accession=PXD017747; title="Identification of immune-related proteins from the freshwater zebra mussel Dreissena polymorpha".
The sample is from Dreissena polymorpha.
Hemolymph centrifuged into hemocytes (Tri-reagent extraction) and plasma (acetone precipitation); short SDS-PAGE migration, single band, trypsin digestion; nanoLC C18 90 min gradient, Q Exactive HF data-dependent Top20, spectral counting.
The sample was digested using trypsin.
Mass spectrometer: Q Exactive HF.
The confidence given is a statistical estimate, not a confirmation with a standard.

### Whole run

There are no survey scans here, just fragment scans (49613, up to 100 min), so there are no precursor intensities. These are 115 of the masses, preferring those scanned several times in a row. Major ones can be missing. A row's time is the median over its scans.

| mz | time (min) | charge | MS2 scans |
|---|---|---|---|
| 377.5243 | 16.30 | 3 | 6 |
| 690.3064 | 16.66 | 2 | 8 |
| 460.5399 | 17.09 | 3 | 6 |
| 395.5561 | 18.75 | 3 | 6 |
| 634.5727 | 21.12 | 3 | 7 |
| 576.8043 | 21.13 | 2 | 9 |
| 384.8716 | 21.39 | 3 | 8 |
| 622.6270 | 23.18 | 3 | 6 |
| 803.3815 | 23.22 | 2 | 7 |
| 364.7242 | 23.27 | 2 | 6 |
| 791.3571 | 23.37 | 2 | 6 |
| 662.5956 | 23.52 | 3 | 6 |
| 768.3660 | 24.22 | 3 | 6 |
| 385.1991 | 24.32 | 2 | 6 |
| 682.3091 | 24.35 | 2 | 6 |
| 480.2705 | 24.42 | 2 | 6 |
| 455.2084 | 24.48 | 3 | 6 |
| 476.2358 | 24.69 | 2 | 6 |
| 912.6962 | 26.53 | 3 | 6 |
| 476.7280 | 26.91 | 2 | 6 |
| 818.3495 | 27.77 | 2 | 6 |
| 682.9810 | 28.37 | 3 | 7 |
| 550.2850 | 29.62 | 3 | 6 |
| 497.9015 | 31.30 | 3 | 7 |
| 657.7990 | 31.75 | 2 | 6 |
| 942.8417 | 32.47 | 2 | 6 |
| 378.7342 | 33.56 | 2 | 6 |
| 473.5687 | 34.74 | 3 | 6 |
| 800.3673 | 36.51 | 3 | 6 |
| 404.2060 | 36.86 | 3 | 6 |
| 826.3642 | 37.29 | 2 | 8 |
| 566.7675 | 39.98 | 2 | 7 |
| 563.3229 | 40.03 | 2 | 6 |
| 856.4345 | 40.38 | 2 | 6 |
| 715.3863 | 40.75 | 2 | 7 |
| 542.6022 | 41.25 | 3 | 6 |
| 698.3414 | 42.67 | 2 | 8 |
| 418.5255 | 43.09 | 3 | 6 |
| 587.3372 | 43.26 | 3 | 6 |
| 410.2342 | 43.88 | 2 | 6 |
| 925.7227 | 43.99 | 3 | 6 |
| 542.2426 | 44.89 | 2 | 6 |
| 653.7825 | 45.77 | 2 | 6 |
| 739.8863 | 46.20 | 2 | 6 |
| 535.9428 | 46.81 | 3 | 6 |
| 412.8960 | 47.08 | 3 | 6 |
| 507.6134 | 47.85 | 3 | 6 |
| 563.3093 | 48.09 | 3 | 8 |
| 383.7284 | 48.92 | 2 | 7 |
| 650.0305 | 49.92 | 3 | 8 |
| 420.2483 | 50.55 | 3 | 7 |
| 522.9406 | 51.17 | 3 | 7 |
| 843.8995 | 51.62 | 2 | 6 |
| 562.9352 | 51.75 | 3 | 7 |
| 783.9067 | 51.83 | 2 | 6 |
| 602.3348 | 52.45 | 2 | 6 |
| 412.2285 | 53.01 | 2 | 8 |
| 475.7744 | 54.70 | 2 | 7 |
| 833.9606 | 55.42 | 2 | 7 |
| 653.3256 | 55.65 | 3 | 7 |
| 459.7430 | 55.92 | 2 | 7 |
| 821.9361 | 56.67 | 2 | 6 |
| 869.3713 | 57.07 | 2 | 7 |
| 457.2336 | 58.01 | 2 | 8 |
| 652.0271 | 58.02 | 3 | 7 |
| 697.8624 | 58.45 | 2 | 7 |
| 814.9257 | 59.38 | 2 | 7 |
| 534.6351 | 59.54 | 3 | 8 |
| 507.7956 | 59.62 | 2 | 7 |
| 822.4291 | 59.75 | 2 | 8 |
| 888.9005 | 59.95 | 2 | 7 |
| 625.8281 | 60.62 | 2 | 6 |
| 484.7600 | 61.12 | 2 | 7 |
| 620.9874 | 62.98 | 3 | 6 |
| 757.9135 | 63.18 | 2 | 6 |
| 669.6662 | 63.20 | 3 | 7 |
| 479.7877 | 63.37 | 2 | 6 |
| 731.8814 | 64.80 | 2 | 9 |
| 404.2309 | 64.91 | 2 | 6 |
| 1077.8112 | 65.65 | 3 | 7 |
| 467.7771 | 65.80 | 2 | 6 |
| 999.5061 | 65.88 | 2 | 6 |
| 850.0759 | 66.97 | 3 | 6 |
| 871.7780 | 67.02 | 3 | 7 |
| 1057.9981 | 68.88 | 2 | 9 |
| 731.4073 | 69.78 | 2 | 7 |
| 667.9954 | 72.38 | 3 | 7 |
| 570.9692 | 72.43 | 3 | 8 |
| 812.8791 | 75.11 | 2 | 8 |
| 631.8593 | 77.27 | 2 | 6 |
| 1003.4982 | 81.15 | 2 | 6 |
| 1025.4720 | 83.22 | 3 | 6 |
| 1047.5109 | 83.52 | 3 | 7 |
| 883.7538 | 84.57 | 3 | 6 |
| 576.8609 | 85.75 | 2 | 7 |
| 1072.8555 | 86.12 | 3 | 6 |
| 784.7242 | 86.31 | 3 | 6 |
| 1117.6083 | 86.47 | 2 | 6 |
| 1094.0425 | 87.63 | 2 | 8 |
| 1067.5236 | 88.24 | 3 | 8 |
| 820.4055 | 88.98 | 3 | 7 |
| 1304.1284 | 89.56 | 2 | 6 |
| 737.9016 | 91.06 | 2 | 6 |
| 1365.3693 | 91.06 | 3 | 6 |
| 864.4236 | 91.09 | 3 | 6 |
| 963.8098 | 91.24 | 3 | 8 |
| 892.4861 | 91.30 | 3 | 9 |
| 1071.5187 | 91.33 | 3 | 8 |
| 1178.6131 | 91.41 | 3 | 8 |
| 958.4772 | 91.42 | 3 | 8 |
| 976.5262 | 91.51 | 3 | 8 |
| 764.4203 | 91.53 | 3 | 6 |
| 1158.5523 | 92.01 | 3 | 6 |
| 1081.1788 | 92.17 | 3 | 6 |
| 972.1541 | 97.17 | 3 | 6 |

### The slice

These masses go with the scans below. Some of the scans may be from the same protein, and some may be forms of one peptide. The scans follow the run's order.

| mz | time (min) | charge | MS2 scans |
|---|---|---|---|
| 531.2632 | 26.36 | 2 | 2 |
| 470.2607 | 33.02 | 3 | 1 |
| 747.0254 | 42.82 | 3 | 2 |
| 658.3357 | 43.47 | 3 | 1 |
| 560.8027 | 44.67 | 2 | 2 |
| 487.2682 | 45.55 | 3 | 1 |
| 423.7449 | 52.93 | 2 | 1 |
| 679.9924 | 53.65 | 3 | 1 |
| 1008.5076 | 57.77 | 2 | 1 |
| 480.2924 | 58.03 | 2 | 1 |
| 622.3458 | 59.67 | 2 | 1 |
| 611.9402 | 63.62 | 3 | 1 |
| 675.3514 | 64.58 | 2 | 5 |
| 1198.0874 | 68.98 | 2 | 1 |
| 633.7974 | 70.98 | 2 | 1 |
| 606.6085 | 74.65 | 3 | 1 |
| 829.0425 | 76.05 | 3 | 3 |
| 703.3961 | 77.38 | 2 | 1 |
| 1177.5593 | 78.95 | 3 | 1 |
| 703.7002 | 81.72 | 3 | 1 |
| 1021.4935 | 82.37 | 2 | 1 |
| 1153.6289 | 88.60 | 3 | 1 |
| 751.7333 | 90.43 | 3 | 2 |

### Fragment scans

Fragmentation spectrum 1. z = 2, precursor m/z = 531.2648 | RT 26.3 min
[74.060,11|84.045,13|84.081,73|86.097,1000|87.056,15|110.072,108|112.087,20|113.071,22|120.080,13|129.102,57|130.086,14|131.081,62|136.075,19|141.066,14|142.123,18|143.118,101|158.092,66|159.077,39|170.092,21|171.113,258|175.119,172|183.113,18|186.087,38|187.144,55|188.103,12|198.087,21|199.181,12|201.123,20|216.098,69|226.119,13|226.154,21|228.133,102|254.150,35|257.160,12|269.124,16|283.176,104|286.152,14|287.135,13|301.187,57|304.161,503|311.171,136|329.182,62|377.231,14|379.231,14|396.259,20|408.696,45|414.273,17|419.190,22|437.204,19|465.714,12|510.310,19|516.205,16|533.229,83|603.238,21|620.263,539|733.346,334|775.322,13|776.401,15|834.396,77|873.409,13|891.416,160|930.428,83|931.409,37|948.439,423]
Fragment ions: 175.119 [y1 +R] | 304.161 [y2 +E] | 419.190 [y3 +D] | 533.229 [y4 +N] | 620.263 [y5 +S] | 733.346 [y6 +L] | 834.396 [y7 +T] | 891.416 [y8 +G] | 948.439 [y9 +G] | 171.113 [b2 +LG] | 228.133 [b3 +G] | 329.182 [b4 +T] | 158.092 [y1-NH3] | 286.152 [y2-H2O] | 287.135 [y2-NH3] | 516.205 [y4-NH3] | 603.238 [y5-NH3] | 408.696 [y7-H2O 2+] | 873.409 [y8-H2O] | 437.204 [y8-H2O 2+] | 930.428 [y9-H2O] | 931.409 [y9-NH3] | 465.714 [y9-H2O 2+] | 311.171 [b4-H2O] | 143.118 [a2] | 301.187 [a4] | 131.081 [int. GT-CO] | 141.066 [int. GT-H2O] | 159.077 [int. GT] | 183.113 [int. LS-H2O] | 198.087 [int. GGT-H2O] | 201.123 [int. LS] | 216.098 [int. GGT] | 74.060 [imm. T] | 84.045 [imm. E-H2O] | 86.097 [imm. L/I] | 87.056 [imm. N] | 112.087 [imm. R-NH3]
Top hit: LGGTLSNDER [99%]

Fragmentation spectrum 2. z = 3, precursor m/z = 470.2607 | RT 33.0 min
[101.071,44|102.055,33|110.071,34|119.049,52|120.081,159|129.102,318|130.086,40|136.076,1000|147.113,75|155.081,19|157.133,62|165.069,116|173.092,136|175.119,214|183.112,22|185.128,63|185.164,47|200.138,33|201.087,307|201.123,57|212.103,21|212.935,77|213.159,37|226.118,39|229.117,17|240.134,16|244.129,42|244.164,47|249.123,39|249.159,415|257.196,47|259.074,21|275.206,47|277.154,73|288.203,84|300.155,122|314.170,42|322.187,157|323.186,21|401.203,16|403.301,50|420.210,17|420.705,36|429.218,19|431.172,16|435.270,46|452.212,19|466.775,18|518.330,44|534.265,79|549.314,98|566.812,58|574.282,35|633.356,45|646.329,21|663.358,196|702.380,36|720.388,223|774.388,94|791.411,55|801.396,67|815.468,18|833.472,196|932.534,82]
Fragment ions: 147.113 [y1 +K] | 275.206 [y2 +K] | 403.301 [y3 +K] | 518.330 [y4 +D] | 633.356 [y5 +D] | 720.388 [y6 +S] | 833.472 [y7 +L] | 932.534 [y8 +V] | 466.775 [y8 2+] | 566.812 [y10 2+ +AE] | 277.154 [b2 +YL] | 129.102 [y1-H2O] | 130.086 [y1-NH3] | 257.196 [y2-H2O] | 702.380 [y6-H2O] | 815.468 [y7-H2O] | 249.159 [a2] | 157.133 [int. LA-CO] | 173.092 [int. AE-CO] | 183.112 [int. LS-H2O] | 185.128 [int. LA] | 185.164 [int. VL-CO] | 201.087 [int. AE] | 201.123 [int. LS] | 213.159 [int. VL] | 229.117 [int. EV] | 244.129 [int. DK] | 300.155 [int. AEV] | 314.170 [int. LAE] | 102.055 [imm. E] | 136.076 [imm. Y]
Top hit: YLAEVLSDDKKK [99%]
Apparently also in the isolation window: M(+15.99)QNNFLR, 2+, precursor 469.73. Ions: 175.119 [y1] | 288.203 [y2] | 435.270 [y3] | 549.314 [y4] | 663.358 [y5] | 791.411 [y6]

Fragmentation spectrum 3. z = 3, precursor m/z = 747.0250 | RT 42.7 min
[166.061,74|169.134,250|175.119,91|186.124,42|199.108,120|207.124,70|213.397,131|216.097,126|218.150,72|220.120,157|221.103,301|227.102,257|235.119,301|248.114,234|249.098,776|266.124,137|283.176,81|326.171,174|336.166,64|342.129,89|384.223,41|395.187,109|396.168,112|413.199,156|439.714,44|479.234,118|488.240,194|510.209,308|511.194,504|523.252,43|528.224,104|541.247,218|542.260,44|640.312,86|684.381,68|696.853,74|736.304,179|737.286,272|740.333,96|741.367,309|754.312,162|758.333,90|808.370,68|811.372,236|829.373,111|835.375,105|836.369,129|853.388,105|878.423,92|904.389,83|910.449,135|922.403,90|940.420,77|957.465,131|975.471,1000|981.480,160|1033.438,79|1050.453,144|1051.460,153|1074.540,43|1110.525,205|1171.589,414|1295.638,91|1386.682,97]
Fragment ions: none
Top hit: no reliable match
Part of the spectrum fits: TPGKEAVAMESFAR, 2+, precursor 747.38. Ions: 175.119 [y1] | 199.108 [b2] | 384.223 [b4] | 811.372 [y7] | 910.449 [y8] | 981.480 [y9] | 1110.525 [y10] | 1295.638 [y12]

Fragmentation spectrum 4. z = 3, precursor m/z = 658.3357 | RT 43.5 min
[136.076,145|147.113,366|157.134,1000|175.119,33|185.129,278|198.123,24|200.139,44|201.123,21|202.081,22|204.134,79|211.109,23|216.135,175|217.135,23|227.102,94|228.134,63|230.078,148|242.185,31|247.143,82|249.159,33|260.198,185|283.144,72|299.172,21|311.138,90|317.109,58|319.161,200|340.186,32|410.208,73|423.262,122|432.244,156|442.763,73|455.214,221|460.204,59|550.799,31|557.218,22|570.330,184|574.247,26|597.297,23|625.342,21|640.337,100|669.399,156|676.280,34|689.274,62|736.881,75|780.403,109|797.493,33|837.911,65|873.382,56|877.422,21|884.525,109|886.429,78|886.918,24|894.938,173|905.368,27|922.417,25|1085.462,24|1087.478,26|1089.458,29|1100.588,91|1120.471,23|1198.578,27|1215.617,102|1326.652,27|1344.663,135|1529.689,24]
Fragment ions: 147.113 [y1 +K] | 260.198 [y2 +L] | 423.262 [y3 +Y] | 570.330 [y4 +F] | 669.399 [y5 +V] | 797.493 [y6 +K] | 884.525 [y7 +S] | 442.763 [y7 2+] | 1100.588 [y9 +SE] | 550.799 [y9 2+] | 1215.617 [y10 +D] | 1344.663 [y11 +E] | 736.881 [y12 2+ +K] | 780.403 [y13 2+ +S] | 837.911 [y14 2+ +D] | 894.938 [y15 2+ +N] | 185.129 [b2 +AL] | 299.172 [b3 +N] | 873.382 [b8] | 1089.458 [b10 +SE] | 242.185 [y2-H2O] | 1198.578 [y10-NH3] | 1326.652 [y11-H2O] | 886.429 [y15-NH3 2+] | 157.134 [a2] | 198.123 [int. SK-H2O] | 200.139 [int. LN-CO] | 202.081 [int. ND-CO] | 216.135 [int. SK] | 228.134 [int. LN] | 230.078 [int. ND] | 247.143 [int. VF] | 283.144 [int. FY-CO] | 311.138 [int. FY] | 317.109 [int. NDS] | 410.208 [int. VFY] | 460.204 [int. DSKE] | 136.076 [imm. Y]
Top hit: ALNDSKEDSESKVFYLK [99%]

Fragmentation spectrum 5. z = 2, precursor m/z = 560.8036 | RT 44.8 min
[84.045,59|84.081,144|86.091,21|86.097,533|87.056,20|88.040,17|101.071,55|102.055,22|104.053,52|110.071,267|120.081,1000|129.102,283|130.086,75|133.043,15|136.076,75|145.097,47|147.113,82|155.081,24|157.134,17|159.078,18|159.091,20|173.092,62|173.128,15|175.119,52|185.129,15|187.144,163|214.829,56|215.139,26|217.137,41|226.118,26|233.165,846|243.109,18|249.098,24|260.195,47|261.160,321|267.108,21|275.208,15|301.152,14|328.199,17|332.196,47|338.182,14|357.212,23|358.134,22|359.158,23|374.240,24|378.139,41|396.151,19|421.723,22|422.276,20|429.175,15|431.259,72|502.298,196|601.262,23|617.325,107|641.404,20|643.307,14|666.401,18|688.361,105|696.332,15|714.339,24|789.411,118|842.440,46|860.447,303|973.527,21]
Fragment ions: 147.113 [y1 +K] | 260.195 [y2 +I] | 374.240 [y3 +N] | 431.259 [y4 +G] | 502.298 [y5 +A] | 617.325 [y6 +D] | 688.361 [y7 +A] | 789.411 [y8 +T] | 860.447 [y9 +A] | 973.527 [y10 +L] | 261.160 [b2 +FL] | 332.196 [b3 +A] | 129.102 [y1-H2O] | 130.086 [y1-NH3] | 357.212 [y3-NH3] | 842.440 [y9-H2O] | 421.723 [y9-H2O 2+] | 233.165 [a2] | 145.097 [int. AT-CO] | 155.081 [int. AT-H2O] | 157.134 [int. LA-CO] | 173.092 [int. AT] | 185.129 [int. LA] | 243.109 [int. AGN] | 358.134 [int. DAGN] | 359.158 [int. ATAD] | 84.081 [imm. K-NH3] | 86.097 [imm. L/I] | 87.056 [imm. N] | 88.040 [imm. D] | 120.081 [imm. F]
Top hit: FLATADAGNIK [99%]

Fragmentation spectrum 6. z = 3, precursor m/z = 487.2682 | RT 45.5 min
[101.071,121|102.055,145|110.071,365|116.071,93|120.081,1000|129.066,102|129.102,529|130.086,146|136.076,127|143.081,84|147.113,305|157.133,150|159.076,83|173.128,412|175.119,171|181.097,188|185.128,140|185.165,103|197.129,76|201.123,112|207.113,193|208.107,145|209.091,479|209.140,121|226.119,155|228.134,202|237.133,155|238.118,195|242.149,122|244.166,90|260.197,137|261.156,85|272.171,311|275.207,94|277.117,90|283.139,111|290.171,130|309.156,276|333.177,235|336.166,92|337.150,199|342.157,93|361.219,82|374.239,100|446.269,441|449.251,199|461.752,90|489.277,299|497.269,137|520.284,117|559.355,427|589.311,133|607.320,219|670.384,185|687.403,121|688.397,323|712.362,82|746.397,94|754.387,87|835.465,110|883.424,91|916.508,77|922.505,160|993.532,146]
Fragment ions: 147.113 [y1 +K] | 275.207 [y2 +K] | 446.269 [y4 +GN] | 559.355 [y5 +I] | 688.397 [y6 +E] | 835.465 [y7 +F] | 922.505 [y8 +S] | 461.752 [y8 2+] | 993.532 [y9 +A] | 497.269 [y9 2+] | 226.119 [b2 +QP] | 283.139 [b3 +G] | 129.102 [y1-H2O] | 130.086 [y1-NH3] | 670.384 [y6-H2O] | 208.107 [b2-H2O] | 209.091 [b2-NH3] | 336.166 [b4-H2O] | 337.150 [b4-NH3] | 449.251 [b5-H2O] | 520.284 [b6-H2O] | 607.320 [b7-H2O] | 754.387 [b8-H2O] | 883.424 [b9-H2O] | 101.071 [a1] | 129.066 [int. GA] | 157.133 [int. AI-CO] | 159.076 [int. AS] | 185.128 [int. AI] | 242.149 [int. GAI] | 277.117 [int. FE] | 102.055 [imm. E] | 120.081 [imm. F]
Top hit: QPGAIASFEIGNKK [85%]; else QPGALASFEIGNKK [15%]

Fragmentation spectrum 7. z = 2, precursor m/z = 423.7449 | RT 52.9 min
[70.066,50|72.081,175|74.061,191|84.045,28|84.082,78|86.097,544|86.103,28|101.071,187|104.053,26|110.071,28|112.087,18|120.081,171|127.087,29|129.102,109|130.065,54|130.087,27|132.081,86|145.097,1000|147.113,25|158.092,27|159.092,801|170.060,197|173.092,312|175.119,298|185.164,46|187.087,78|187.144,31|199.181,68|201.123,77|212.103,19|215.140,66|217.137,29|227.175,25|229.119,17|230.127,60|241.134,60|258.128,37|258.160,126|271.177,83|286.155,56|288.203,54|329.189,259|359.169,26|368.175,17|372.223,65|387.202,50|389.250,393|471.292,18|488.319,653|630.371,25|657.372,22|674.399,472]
Fragment ions: 175.119 [y1 +R] | 288.203 [y2 +L] | 389.250 [y3 +T] | 488.319 [y4 +V] | 674.399 [y5 +W] | 173.092 [b2 +TA] | 359.169 [b3 +W] | 158.092 [y1-NH3] | 271.177 [y2-NH3] | 372.223 [y3-NH3] | 471.292 [y4-NH3] | 657.372 [y5-NH3] | 329.189 [y5-NH3 2+] | 74.061 [a1] | 145.097 [a2] | 187.144 [int. TL-CO] | 201.123 [int. VT] | 215.140 [int. TL] | 258.160 [int. WV-CO] | 286.155 [int. WV] | 387.202 [int. WVT] | 72.081 [imm. V] | 86.097 [imm. L/I] | 112.087 [imm. R-NH3] | 159.092 [imm. W]
Top hit: TAWVTLR [95%]

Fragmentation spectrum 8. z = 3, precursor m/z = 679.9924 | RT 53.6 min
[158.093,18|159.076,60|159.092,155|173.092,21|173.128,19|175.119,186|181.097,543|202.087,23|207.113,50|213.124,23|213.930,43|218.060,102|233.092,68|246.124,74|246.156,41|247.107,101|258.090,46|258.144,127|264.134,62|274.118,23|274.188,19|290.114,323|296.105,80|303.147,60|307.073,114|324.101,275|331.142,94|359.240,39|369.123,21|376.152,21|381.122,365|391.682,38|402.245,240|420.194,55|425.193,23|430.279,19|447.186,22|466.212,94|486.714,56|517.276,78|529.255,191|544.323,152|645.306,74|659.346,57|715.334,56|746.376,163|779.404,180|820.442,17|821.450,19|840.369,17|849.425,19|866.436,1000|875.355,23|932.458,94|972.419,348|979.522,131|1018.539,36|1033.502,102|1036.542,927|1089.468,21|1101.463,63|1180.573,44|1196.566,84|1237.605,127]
Fragment ions: 175.119 [y1 +R] | 246.156 [y2 +A] | 359.240 [y3 +I] | 430.279 [y4 +A] | 544.323 [y5 +N] | 659.346 [y6 +D] | 746.376 [y7 +S] | 932.458 [y8 +W] | 1033.502 [y9 +T] | 1180.573 [y10 +F] | 1237.605 [y11 +G] | 158.093 [y1-NH3] | 274.118 [b2-H2O] | 376.152 [b3-NH3] | 447.186 [b4-NH3] | 645.306 [b6-H2O] | 391.682 [b7-H2O 2+] | 840.369 [b8-NH3] | 420.194 [b8-H2O 2+] | 264.134 [a2] | 159.092 [imm. W]
Top hit: QYTAAQHGFTWSDNAIAR isolated at M+1 [99%]

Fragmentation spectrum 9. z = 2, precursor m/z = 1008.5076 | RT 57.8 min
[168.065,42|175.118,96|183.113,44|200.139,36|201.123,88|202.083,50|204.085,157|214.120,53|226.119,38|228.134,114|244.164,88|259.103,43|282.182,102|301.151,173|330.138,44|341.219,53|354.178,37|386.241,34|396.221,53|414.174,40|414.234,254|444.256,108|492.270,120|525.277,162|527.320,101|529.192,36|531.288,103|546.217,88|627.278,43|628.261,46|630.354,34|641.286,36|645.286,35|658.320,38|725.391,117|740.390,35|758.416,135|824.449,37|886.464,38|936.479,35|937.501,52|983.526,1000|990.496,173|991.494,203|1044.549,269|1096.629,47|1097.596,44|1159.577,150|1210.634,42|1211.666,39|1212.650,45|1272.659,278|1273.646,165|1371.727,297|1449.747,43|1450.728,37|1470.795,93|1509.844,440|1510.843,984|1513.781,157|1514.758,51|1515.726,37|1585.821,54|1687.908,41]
Fragment ions: 244.164 [y2 +PK] | 525.277 [y5 +GSH] | 725.391 [y7 +TV] | 824.449 [y8 +V] | 1044.549 [y10 +GY] | 1159.577 [y11 +D] | 1272.659 [y12 +L] | 1371.727 [y13 +V] | 1470.795 [y14 +V] | 1585.821 [y15 +D] | 202.083 [b2 +NS] | 259.103 [b3 +G] | 330.138 [b4 +A] | 546.217 [b6 +TD] | 645.286 [b7 +V] | 529.192 [b6-NH3] | 627.278 [b7-H2O] | 628.261 [b7-NH3]
Top hit: NSGATDVVLDGYVTVGSHPK [99%]

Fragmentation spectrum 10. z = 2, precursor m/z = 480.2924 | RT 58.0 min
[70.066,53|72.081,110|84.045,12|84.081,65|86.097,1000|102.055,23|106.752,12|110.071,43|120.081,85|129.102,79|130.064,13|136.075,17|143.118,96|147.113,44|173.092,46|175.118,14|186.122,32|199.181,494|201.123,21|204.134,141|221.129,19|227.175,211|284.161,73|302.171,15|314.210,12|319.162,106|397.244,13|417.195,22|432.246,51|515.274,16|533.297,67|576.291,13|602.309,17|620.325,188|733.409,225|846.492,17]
Fragment ions: 147.113 [y1 +K] | 204.134 [y2 +G] | 319.162 [y3 +D] | 432.246 [y4 +L] | 533.297 [y5 +T] | 620.325 [y6 +S] | 733.409 [y7 +I] | 846.492 [y8 +L] | 227.175 [b2 +LL] | 129.102 [y1-H2O] | 186.122 [y2-H2O] | 602.309 [y6-H2O] | 199.181 [a2] | 201.123 [int. IS] | 284.161 [int. IST-H2O] | 302.171 [int. IST] | 314.210 [int. LIS] | 417.195 [int. STLD] | 84.081 [imm. K-NH3] | 86.097 [imm. L/I]
Top hit: LLISTLDGK [99%]

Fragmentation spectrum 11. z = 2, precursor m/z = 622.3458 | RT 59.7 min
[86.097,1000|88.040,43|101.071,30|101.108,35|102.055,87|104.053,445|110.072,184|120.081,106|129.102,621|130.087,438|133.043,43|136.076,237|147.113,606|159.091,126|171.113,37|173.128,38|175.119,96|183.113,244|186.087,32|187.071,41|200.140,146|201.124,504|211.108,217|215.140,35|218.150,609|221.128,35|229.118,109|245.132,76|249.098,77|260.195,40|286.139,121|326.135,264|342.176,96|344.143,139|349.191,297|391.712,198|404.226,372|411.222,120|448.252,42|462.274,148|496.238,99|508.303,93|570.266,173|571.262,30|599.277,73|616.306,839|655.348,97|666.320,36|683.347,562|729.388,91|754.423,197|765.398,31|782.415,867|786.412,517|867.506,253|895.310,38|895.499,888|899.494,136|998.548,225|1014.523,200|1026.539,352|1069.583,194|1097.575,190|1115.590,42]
Fragment ions: 147.113 [y1 +K] | 218.150 [y2 +A] | 349.191 [y3 +M] | 462.274 [y4 +L] | 508.303 [y9 2+] | 570.266 [b5] | 683.347 [b6 +L] | 342.176 [b6 2+] | 782.415 [b7 +V] | 391.712 [b7 2+] | 895.499 [b8 +L] | 448.252 [b8 2+] | 1026.539 [b9 +M] | 1097.575 [b10 +A] | 129.102 [y1-H2O] | 130.087 [y1-NH3] | 200.140 [y2-H2O] | 201.124 [y2-NH3] | 666.320 [b6-NH3] | 655.348 [a6] | 754.423 [a7] | 867.506 [a8] | 998.548 [a9] | 1069.583 [a10] | 186.087 [int. AN] | 245.132 [int. LM] | 86.097 [imm. L/I] | 88.040 [imm. D] | 101.108 [imm. K] | 104.053 [imm. M]
Top hit: (+42.01)-ADRANLVLMAK [99%]

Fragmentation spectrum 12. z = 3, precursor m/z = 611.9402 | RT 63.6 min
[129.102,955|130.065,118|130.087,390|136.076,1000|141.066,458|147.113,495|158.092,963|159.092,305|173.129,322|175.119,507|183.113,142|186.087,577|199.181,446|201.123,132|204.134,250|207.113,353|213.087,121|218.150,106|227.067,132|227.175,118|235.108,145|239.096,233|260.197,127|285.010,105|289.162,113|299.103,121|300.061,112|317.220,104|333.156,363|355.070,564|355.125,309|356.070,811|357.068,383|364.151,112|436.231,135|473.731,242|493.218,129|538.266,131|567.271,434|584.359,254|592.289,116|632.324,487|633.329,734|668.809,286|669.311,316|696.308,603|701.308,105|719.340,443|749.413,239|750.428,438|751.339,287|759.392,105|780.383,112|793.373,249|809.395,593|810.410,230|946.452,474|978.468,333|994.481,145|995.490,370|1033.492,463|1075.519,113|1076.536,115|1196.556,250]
Fragment ions: 175.119 [y1 +R] | 289.162 [y3 +GG] | 436.231 [y4 +F] | 567.271 [y5 +M] | 696.308 [y6 +E] | 809.395 [y7 +L] | 946.452 [y8 +H] | 473.731 [y8 2+] | 1033.492 [y9 +S] | 1196.556 [y10 +Y] | 751.339 [y13 2+ +TGM(+15.99)] | 186.087 [b2 +NA] | 333.156 [b3 +F] | 158.092 [a2] | 136.076 [imm. Y]
Top hit: NAFTGM(+15.99)YSHLEMFGGR [99%]

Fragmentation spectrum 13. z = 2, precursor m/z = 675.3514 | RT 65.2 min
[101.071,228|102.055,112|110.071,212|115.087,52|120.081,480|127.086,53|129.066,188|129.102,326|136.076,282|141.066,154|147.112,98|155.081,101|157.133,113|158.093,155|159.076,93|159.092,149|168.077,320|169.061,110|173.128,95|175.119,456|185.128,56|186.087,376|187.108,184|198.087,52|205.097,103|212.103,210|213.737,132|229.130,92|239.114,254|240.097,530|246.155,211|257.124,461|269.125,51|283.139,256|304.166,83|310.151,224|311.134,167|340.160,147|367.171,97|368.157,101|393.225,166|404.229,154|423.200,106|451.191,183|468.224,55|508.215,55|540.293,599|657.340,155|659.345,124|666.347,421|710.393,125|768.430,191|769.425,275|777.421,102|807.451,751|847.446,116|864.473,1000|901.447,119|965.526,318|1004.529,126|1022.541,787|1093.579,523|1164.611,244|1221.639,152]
Fragment ions: 175.119 [y1 +R] | 246.155 [y2 +A] | 393.225 [y3 +F] | 540.293 [y4 +F] | 710.393 [y6 +GI] | 807.451 [y7 +P] | 404.229 [y7 2+] | 864.473 [y8 +G] | 965.526 [y9 +T] | 1022.541 [y10 +G] | 1093.579 [y11 +A] | 1164.611 [y12 +A] | 1221.639 [y13 +G] | 186.087 [b2 +QG] | 257.124 [b3 +A] | 847.446 [y8-NH3] | 1004.529 [y10-H2O] | 168.077 [b2-H2O] | 169.061 [b2-NH3] | 239.114 [b3-H2O] | 240.097 [b3-NH3] | 310.151 [b4-H2O] | 311.134 [b4-NH3] | 367.171 [b5-H2O] | 368.157 [b5-NH3] | 468.224 [b6-H2O] | 101.071 [a1] | 158.093 [a2] | 229.130 [a3] | 666.347 [p-H2O 2+] | 127.086 [int. GP-CO] | 129.066 [int. GA] | 141.066 [int. GT-H2O] | 155.081 [int. GP] | 159.076 [int. GT] | 212.103 [int. GPG] | 120.081 [imm. F]
Top hit: QGAAGTGPGIFFAR [99%]

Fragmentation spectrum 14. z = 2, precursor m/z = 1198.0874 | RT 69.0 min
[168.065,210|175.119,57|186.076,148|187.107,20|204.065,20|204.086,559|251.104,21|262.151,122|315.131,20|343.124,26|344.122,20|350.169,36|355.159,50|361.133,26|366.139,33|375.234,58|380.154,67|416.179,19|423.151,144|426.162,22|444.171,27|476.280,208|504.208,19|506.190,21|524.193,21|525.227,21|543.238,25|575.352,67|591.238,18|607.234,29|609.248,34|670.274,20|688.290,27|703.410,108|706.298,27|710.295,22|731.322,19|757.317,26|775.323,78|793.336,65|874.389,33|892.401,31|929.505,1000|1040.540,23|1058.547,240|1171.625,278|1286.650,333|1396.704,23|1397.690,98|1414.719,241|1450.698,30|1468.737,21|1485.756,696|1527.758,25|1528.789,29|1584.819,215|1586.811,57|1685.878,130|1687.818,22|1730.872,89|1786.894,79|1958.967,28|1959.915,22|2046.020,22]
Fragment ions: 175.119 [y1 +R] | 262.151 [y2 +S] | 375.234 [y3 +I] | 476.280 [y4 +T] | 575.352 [y5 +V] | 703.410 [y6 +Q] | 929.505 [y8 +PE] | 1058.547 [y9 +E] | 1171.625 [y10 +L] | 1286.650 [y11 +D] | 1414.719 [y12 +Q] | 1485.756 [y13 +A] | 1584.819 [y14 +V] | 1685.878 [y15 +T] | 1786.894 [y16 +T] | 1958.967 [y18 +GD] | 2046.020 [y19 +S] | 187.107 [b2 +SV] | 350.169 [b3 +Y] | 609.248 [b6 +SGD] | 710.295 [b7 +T] | 1040.540 [y9-H2O] | 1396.704 [y12-H2O] | 1397.690 [y12-NH3] | 1468.737 [y13-NH3] | 591.238 [b6-H2O] | 793.336 [b8-H2O] | 892.401 [b9-H2O] | 251.104 [int. YS] | 315.131 [int. AQD] | 355.159 [int. PEQ] | 361.133 [int. SGDT] | 423.151 [int. YSGD]
Top hit: SVYSGDTTVAQDLEPEQVTISR [99%]

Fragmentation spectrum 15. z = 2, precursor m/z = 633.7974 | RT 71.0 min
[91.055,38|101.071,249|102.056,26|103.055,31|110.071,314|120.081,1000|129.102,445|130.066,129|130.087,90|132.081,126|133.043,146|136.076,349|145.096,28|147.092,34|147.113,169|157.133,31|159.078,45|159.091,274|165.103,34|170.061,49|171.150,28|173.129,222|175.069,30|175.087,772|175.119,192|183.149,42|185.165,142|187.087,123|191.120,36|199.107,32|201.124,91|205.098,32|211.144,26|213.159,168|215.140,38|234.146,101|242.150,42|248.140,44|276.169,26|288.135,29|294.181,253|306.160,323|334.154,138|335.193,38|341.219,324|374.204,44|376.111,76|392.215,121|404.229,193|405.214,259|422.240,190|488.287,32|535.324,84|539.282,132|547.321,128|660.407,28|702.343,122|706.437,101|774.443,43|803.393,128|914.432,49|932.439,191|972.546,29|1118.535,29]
Fragment ions: 147.113 [y1 +K] | 234.146 [y2 +S] | 335.193 [y3 +T] | 392.215 [y4 +G] | 539.282 [y5 +F] | 702.343 [y6 +Y] | 803.393 [y7 +T] | 932.439 [y8 +E] | 334.154 [b2 +FW] | 129.102 [y1-H2O] | 130.087 [y1-NH3] | 374.204 [y4-H2O] | 914.432 [y8-H2O] | 306.160 [a2] | 102.056 [imm. E] | 120.081 [imm. F] | 136.076 [imm. Y] | 159.091 [imm. W]
Top hit: FWETYFGTSK isolated at M+1 [99%]

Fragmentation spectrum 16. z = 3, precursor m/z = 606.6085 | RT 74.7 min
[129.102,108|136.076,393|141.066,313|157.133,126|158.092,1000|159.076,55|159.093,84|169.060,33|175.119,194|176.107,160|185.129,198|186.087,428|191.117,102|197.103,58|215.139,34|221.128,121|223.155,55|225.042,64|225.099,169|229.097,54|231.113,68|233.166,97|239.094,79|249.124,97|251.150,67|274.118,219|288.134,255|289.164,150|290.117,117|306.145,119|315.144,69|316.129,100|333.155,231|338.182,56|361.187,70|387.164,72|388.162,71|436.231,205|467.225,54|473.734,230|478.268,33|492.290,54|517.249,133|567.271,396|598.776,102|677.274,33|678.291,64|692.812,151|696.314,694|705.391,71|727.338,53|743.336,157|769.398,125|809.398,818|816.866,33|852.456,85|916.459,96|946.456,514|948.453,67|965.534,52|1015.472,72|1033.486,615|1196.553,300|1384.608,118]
Against scan 12, this peptide measures about 16.00 Da lighter. Recurring here: scan 12's y4, y5, y6, y7, y8, y8 2+, y9 and y10. Shifted by that mass, divided by the ion's charge: that scan's y13 2+ to 743.336.
Fragment ions: 175.119 [y1 +R] | 289.164 [y3 +GG] | 436.231 [y4 +F] | 567.271 [y5 +M] | 696.314 [y6 +E] | 809.398 [y7 +L] | 946.456 [y8 +H] | 473.734 [y8 2+] | 1033.486 [y9 +S] | 517.249 [y9 2+] | 1196.553 [y10 +Y] | 598.776 [y10 2+] | 1384.608 [y12 +GM] | 692.812 [y12 2+] | 743.336 [y13 2+ +T] | 816.866 [y14 2+ +F] | 186.087 [b2 +NA] | 333.155 [b3 +F] | 1015.472 [y9-H2O] | 169.060 [b2-NH3] | 315.144 [b3-H2O] | 316.129 [b3-NH3] | 158.092 [a2] | 141.066 [int. TG-H2O] | 159.076 [int. TG] | 197.103 [int. SH-CO] | 221.128 [int. FT-CO] | 223.155 [int. HL-CO] | 225.099 [int. SH] | 231.113 [int. FT-H2O] | 249.124 [int. FT] | 251.150 [int. HL] | 288.134 [int. FTG-H2O] | 290.117 [int. TGM] | 306.145 [int. FTG] | 338.182 [int. SHL] | 388.162 [int. YSH] | 467.225 [int. SHLE] | 136.076 [imm. Y]
Top hit: NAFTGMYSHLEMFGGR [99%]

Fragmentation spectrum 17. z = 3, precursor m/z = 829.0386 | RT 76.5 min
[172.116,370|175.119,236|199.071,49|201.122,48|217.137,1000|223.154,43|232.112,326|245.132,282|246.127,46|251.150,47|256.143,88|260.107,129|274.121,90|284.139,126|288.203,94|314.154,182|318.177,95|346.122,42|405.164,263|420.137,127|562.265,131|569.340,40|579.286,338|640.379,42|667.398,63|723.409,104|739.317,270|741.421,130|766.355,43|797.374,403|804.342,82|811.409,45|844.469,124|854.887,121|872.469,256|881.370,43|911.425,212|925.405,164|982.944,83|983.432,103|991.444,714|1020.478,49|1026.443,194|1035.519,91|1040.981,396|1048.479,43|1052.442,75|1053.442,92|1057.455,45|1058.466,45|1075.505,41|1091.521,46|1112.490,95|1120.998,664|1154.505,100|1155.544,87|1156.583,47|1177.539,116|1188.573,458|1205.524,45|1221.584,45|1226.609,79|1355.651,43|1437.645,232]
Fragment ions: 175.119 [y1 +R] | 579.286 [y5] | 739.317 [y6 +C(+57.02)] | 925.405 [y7 +W] | 1026.443 [y8 +T] | 1154.505 [y9 +Q] | 1437.645 [y11 +PW] | 797.374 [y12 2+ +R] | 854.887 [y13 2+ +D] | 911.425 [y14 2+ +L] | 991.444 [y15 2+ +C(+57.02)] | 1040.981 [y16 2+ +V] | 1120.998 [y17 2+ +C(+57.02)] | 1177.539 [y18 2+ +I] | 245.132 [b2 +MI] | 405.164 [b3 +C(+57.02)] | 1048.479 [b8] | 562.265 [y5-NH3] | 982.944 [y15-NH3 2+] | 1112.490 [y17-NH3 2+] | 217.137 [a2] | 1020.478 [a8] | 232.112 [int. C(+57.02)V-CO] | 246.127 [int. IC(+57.02)-CO] | 256.143 [int. PW-CO] | 260.107 [int. C(+57.02)V] | 274.121 [int. IC(+57.02)] | 284.139 [int. PW] | 420.137 [int. C(+57.02)VC(+57.02)]
Top hit: MIC(+57.02)VC(+57.02)LDRPWQTWC(+57.02)PSGYR [99%]

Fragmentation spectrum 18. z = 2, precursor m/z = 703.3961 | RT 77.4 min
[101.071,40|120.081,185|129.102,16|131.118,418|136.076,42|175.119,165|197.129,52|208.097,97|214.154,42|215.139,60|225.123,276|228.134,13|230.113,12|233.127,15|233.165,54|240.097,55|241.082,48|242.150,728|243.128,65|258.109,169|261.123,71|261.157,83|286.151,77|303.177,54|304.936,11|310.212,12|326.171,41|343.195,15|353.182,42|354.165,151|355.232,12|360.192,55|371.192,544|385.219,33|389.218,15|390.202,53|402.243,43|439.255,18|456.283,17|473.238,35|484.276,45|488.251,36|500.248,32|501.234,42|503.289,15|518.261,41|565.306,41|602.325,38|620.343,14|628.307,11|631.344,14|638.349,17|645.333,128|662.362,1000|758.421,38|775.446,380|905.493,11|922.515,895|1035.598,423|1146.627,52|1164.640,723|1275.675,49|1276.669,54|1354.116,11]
Fragment ions: none
Top hit: no reliable match

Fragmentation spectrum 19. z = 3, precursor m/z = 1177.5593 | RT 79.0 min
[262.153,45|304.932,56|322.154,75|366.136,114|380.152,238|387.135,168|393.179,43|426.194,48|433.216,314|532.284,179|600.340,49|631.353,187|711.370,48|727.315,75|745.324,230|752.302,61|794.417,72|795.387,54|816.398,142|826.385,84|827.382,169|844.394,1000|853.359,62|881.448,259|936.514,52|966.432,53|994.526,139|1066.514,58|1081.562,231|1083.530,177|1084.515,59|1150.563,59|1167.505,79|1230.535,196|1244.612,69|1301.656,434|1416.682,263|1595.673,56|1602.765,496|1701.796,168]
Fragment ions: 262.153 [y2 +SR] | 433.216 [y4 +GN] | 532.284 [y5 +V] | 631.353 [y6 +V] | 794.417 [y7 +Y] | 881.448 [y8 +S] | 994.526 [y9 +L] | 1081.562 [y10 +S] | 1244.612 [y11 +Y] | 1301.656 [y12 +G] | 1416.682 [y13 +D] | 1602.765 [y14 +W] | 1701.796 [y15 +V] | 745.324 [b6] | 844.394 [b7 +V] | 1230.535 [b10 +PEC(+57.02)] | 727.315 [b6-H2O] | 826.385 [b7-H2O] | 827.382 [b7-NH3] | 1595.673 [b14-H2O] | 816.398 [a7] | 387.135 [int. PEC(+57.02)] | 393.179 [int. QTY]
Top hit: HSQQTYVPEC(+57.02)PQGTTLVWDGYSLSYVVGNSR isolated at M+2 [95%]

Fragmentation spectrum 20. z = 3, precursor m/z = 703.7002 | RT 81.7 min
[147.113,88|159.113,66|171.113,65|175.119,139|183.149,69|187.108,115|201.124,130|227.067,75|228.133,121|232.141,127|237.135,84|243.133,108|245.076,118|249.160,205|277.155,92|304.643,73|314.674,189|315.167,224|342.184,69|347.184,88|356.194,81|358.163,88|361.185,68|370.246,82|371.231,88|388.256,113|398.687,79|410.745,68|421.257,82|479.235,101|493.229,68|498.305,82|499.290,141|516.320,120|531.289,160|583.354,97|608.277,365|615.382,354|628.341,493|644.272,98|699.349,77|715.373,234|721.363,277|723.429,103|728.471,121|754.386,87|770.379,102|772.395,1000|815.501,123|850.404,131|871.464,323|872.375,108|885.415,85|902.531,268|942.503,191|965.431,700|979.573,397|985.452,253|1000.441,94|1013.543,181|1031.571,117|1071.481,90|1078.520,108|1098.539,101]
Fragment ions: 147.113 [y1 +K] | 388.256 [y3 +QL] | 516.320 [y4 +Q] | 615.382 [y5 +V] | 728.471 [y6 +I] | 815.501 [y7 +S] | 902.531 [y8 +S] | 1031.571 [y9 +E] | 237.135 [b2 +HV] | 479.235 [b4 +QN] | 608.277 [b5 +E] | 304.643 [b5 2+] | 721.363 [b6 +L] | 361.185 [b6 2+] | 850.404 [b7 +E] | 965.431 [b8 +D] | 1078.520 [b9 +L] | 370.246 [y3-H2O] | 371.231 [y3-NH3] | 498.305 [y4-H2O] | 499.290 [y4-NH3] | 347.184 [b3-H2O] | 356.194 [int. VQQ] | 358.163 [int. LED]
Top hit: HVQNELEDLESSIVQQLK [99%]

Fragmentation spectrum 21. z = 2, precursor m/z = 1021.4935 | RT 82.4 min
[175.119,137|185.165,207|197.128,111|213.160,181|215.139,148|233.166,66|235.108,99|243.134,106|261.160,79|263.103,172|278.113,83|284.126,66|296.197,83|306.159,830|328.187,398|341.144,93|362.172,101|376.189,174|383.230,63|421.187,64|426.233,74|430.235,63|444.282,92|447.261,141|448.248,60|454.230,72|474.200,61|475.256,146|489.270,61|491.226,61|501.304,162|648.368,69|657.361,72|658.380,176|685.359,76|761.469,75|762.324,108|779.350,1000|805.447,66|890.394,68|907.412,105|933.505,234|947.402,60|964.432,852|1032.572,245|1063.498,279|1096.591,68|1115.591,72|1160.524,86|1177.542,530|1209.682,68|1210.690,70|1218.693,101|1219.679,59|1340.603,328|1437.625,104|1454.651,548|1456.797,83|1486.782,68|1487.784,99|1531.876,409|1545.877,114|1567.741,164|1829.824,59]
Fragment ions: 175.119 [y1 +R] | 306.159 [y2 +M] | 421.187 [y3 +D] | 779.350 [y6 +PNF] | 907.412 [y7 +Q] | 964.432 [y8 +G] | 1063.498 [y9 +V] | 1177.542 [y10 +N] | 1340.603 [y11 +Y] | 1454.651 [y12 +N] | 1567.741 [y13 +L] | 1829.824 [y15 +DF] | 213.160 [b2 +LV] | 328.187 [b3 +D] | 475.256 [b4 +F] | 762.324 [y6-NH3] | 947.402 [y8-NH3] | 1160.524 [y10-NH3] | 1437.625 [y12-NH3] | 685.359 [b6-NH3] | 185.165 [a2] | 447.261 [a4] | 233.166 [int. FL-CO] | 235.108 [int. DF-CO] | 261.160 [int. FL] | 263.103 [int. DF] | 278.113 [int. NY] | 362.172 [int. VDF] | 376.189 [int. DFL] | 474.200 [int. PNFD] | 491.226 [int. NYNV]
Top hit: LVDFLNYNVGQPNFDMR [99%]

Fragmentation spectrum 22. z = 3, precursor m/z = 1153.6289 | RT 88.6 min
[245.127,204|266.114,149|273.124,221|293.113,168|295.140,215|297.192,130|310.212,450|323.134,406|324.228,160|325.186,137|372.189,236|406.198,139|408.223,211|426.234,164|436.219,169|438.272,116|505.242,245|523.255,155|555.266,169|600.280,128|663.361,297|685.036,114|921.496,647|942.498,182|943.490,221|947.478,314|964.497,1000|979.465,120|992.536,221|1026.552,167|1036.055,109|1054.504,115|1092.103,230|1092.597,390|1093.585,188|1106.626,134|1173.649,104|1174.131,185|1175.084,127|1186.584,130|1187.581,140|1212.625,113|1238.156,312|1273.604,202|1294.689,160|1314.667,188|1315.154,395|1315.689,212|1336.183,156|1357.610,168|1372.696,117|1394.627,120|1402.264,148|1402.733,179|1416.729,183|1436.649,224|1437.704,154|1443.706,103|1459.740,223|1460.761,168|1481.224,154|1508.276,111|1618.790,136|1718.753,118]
Fragment ions: 1106.626 [b10] | 942.498 [b19 2+] | 1092.103 [b22 2+ +VSL] | 1173.649 [b23 2+ +Y] | 1238.156 [b24 2+ +E] | 1294.689 [b25 2+ +I] | 310.212 [y3-H2O] | 1093.585 [y10-H2O] | 1026.552 [b21-H2O 2+] | 1508.276 [b29-NH3 2+] | 1092.597 [b22 2+ isotope]
Top hit: DKSPVNRPLVFVTSSGAGAVSLYEIVDETPIVP isolated at M+2 [60%]

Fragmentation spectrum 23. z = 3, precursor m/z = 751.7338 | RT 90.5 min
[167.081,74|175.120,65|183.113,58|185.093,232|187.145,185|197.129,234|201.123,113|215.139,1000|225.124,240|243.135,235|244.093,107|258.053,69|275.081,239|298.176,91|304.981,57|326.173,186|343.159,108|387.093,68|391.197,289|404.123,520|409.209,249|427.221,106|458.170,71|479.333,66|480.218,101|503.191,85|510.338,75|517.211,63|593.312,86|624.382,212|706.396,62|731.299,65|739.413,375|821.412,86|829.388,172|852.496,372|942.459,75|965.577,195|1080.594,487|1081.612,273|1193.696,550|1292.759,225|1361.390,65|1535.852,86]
Fragment ions: 187.145 [y3 2+ +LLK] | 510.338 [y4 +H] | 624.382 [y5 +N] | 739.413 [y6 +D] | 852.496 [y7 +I] | 965.577 [y8 +L] | 1080.594 [y9 +D] | 1193.696 [y10 +L] | 1292.759 [y11 +V] | 1535.852 [y13 +NE] | 243.135 [b2 +EL] | 225.124 [b2-H2O] | 326.173 [b3-H2O] | 427.221 [b4-H2O] | 215.139 [a2] | 244.093 [int. NE] | 275.081 [int. C(+57.02)N] | 404.123 [int. C(+57.02)NE] | 480.218 [int. IDNH] | 503.191 [int. C(+57.02)NEV] | 517.211 [int. IC(+57.02)NE]
Top hit: ELTTIC(+57.02)NEVLDLIDNHLLK [99%]

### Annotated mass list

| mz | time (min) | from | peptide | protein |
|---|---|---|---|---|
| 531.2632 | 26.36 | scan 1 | LGGTLSNDER | 14-3-3 domain-containing protein (A0A9D3YH81) |
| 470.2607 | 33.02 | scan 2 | YLAEVLSDDKKK | 14-3-3 domain-containing protein (A0A9D3YH81) |
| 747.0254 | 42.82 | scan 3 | unknown | - |
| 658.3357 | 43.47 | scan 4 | ALNDSKEDSESKVFYLK | 14-3-3 domain-containing protein (A0A9D3YH81) |
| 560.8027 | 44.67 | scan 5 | FLATADAGNIK | Choice-of-anchor I domain-containing protein (A0A9D4KM07) |
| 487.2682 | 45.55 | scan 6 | QPGAIASFEIGNKK | Choice-of-anchor I domain-containing protein (A0A9D4KM07) |
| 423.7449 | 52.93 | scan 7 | TAWVTLR | Choice-of-anchor I domain-containing protein (A0A9D4KM07) |
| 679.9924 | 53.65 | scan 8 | QYTAAQHGFTWSDNAIAR isolated at M+1 | Choice-of-anchor I domain-containing protein (A0A9D4KM07) |
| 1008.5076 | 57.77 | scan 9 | NSGATDVVLDGYVTVGSHPK | Choice-of-anchor I domain-containing protein (A0A9D4KM07) |
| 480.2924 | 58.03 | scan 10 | LLISTLDGK | Choice-of-anchor I domain-containing protein (A0A9D4KM07) |
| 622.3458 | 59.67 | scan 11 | (+42.01)-ADRANLVLMAK | 14-3-3 domain-containing protein (A0A9D3YH81) |
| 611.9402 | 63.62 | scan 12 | NAFTGM(+15.99)YSHLEMFGGR | Choice-of-anchor I domain-containing protein (A0A9D4KM07) |
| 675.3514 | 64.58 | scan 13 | QGAAGTGPGIFFAR | Collagen IV NC1 domain-containing protein (A0A9D4G554) |
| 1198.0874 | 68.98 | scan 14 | SVYSGDTTVAQDLEPEQVTISR | Choice-of-anchor I domain-containing protein (A0A9D4KM07) |
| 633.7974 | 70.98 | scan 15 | FWETYFGTSK isolated at M+1 | glucuronosyl-galactosyl-proteoglycan 4-alpha-N-acetylglucosaminyltransferase (A0A9D4KA07) |
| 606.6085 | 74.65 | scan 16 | NAFTGMYSHLEMFGGR | Choice-of-anchor I domain-containing protein (A0A9D4KM07) |
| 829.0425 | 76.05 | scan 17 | MIC(+57.02)VC(+57.02)LDRPWQTWC(+57.02)PSGYR | Uncharacterized protein (A0A9D4GMZ3) |
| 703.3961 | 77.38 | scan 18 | unknown | - |
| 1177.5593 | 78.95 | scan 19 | HSQQTYVPEC(+57.02)PQGTTLVWDGYSLSYVVGNSR isolated at M+2 | Collagen IV NC1 domain-containing protein (A0A9D4G554) |
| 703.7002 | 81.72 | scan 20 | HVQNELEDLESSIVQQLK | glucuronosyl-galactosyl-proteoglycan 4-alpha-N-acetylglucosaminyltransferase (A0A9D4KA07) |
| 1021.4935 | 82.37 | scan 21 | LVDFLNYNVGQPNFDMR | Choice-of-anchor I domain-containing protein (A0A9D4KM07) |
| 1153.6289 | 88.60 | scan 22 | DKSPVNRPLVFVTSSGAGAVSLYEIVDETPIVP isolated at M+2 (uncertain) | Choice-of-anchor I domain-containing protein (A0A9D4KM07), if the peptide is right |
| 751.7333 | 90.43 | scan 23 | ELTTIC(+57.02)NEVLDLIDNHLLK | 14-3-3 domain-containing protein (A0A9D3YH81) |

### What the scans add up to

- Scans 1, 2, 4, 11 and 23: 5 peptides of 14-3-3 domain-containing protein (DPMN_086258, A0A9D3YH81). These scans cover residues 2-12, 33-42, 90-125 and 133-144 of its 247 residues.
- Scans 5, 6, 7, 8, 9, 10, 12, 14, 16 and 21: 9 peptides of Choice-of-anchor I domain-containing protein (DPMN_115196, A0A9D4KM07). These scans cover residues 136-155, 204-220, 231-252, 256-262, 315-357 and 381-405 of its 575 residues. Scan 22 may belong here too.
- Scans 13 and 19: 2 peptides of Collagen IV NC1 domain-containing protein (DPMN_136100, A0A9D4G554). These scans cover residues 944-988 of its 994 residues.
- Scans 15 and 20: 2 peptides of glucuronosyl-galactosyl-proteoglycan 4-alpha-N-acetylglucosaminyltransferase (DPMN_109027, A0A9D4KA07). These scans cover residues 394-411 and 543-552 of its 944 residues.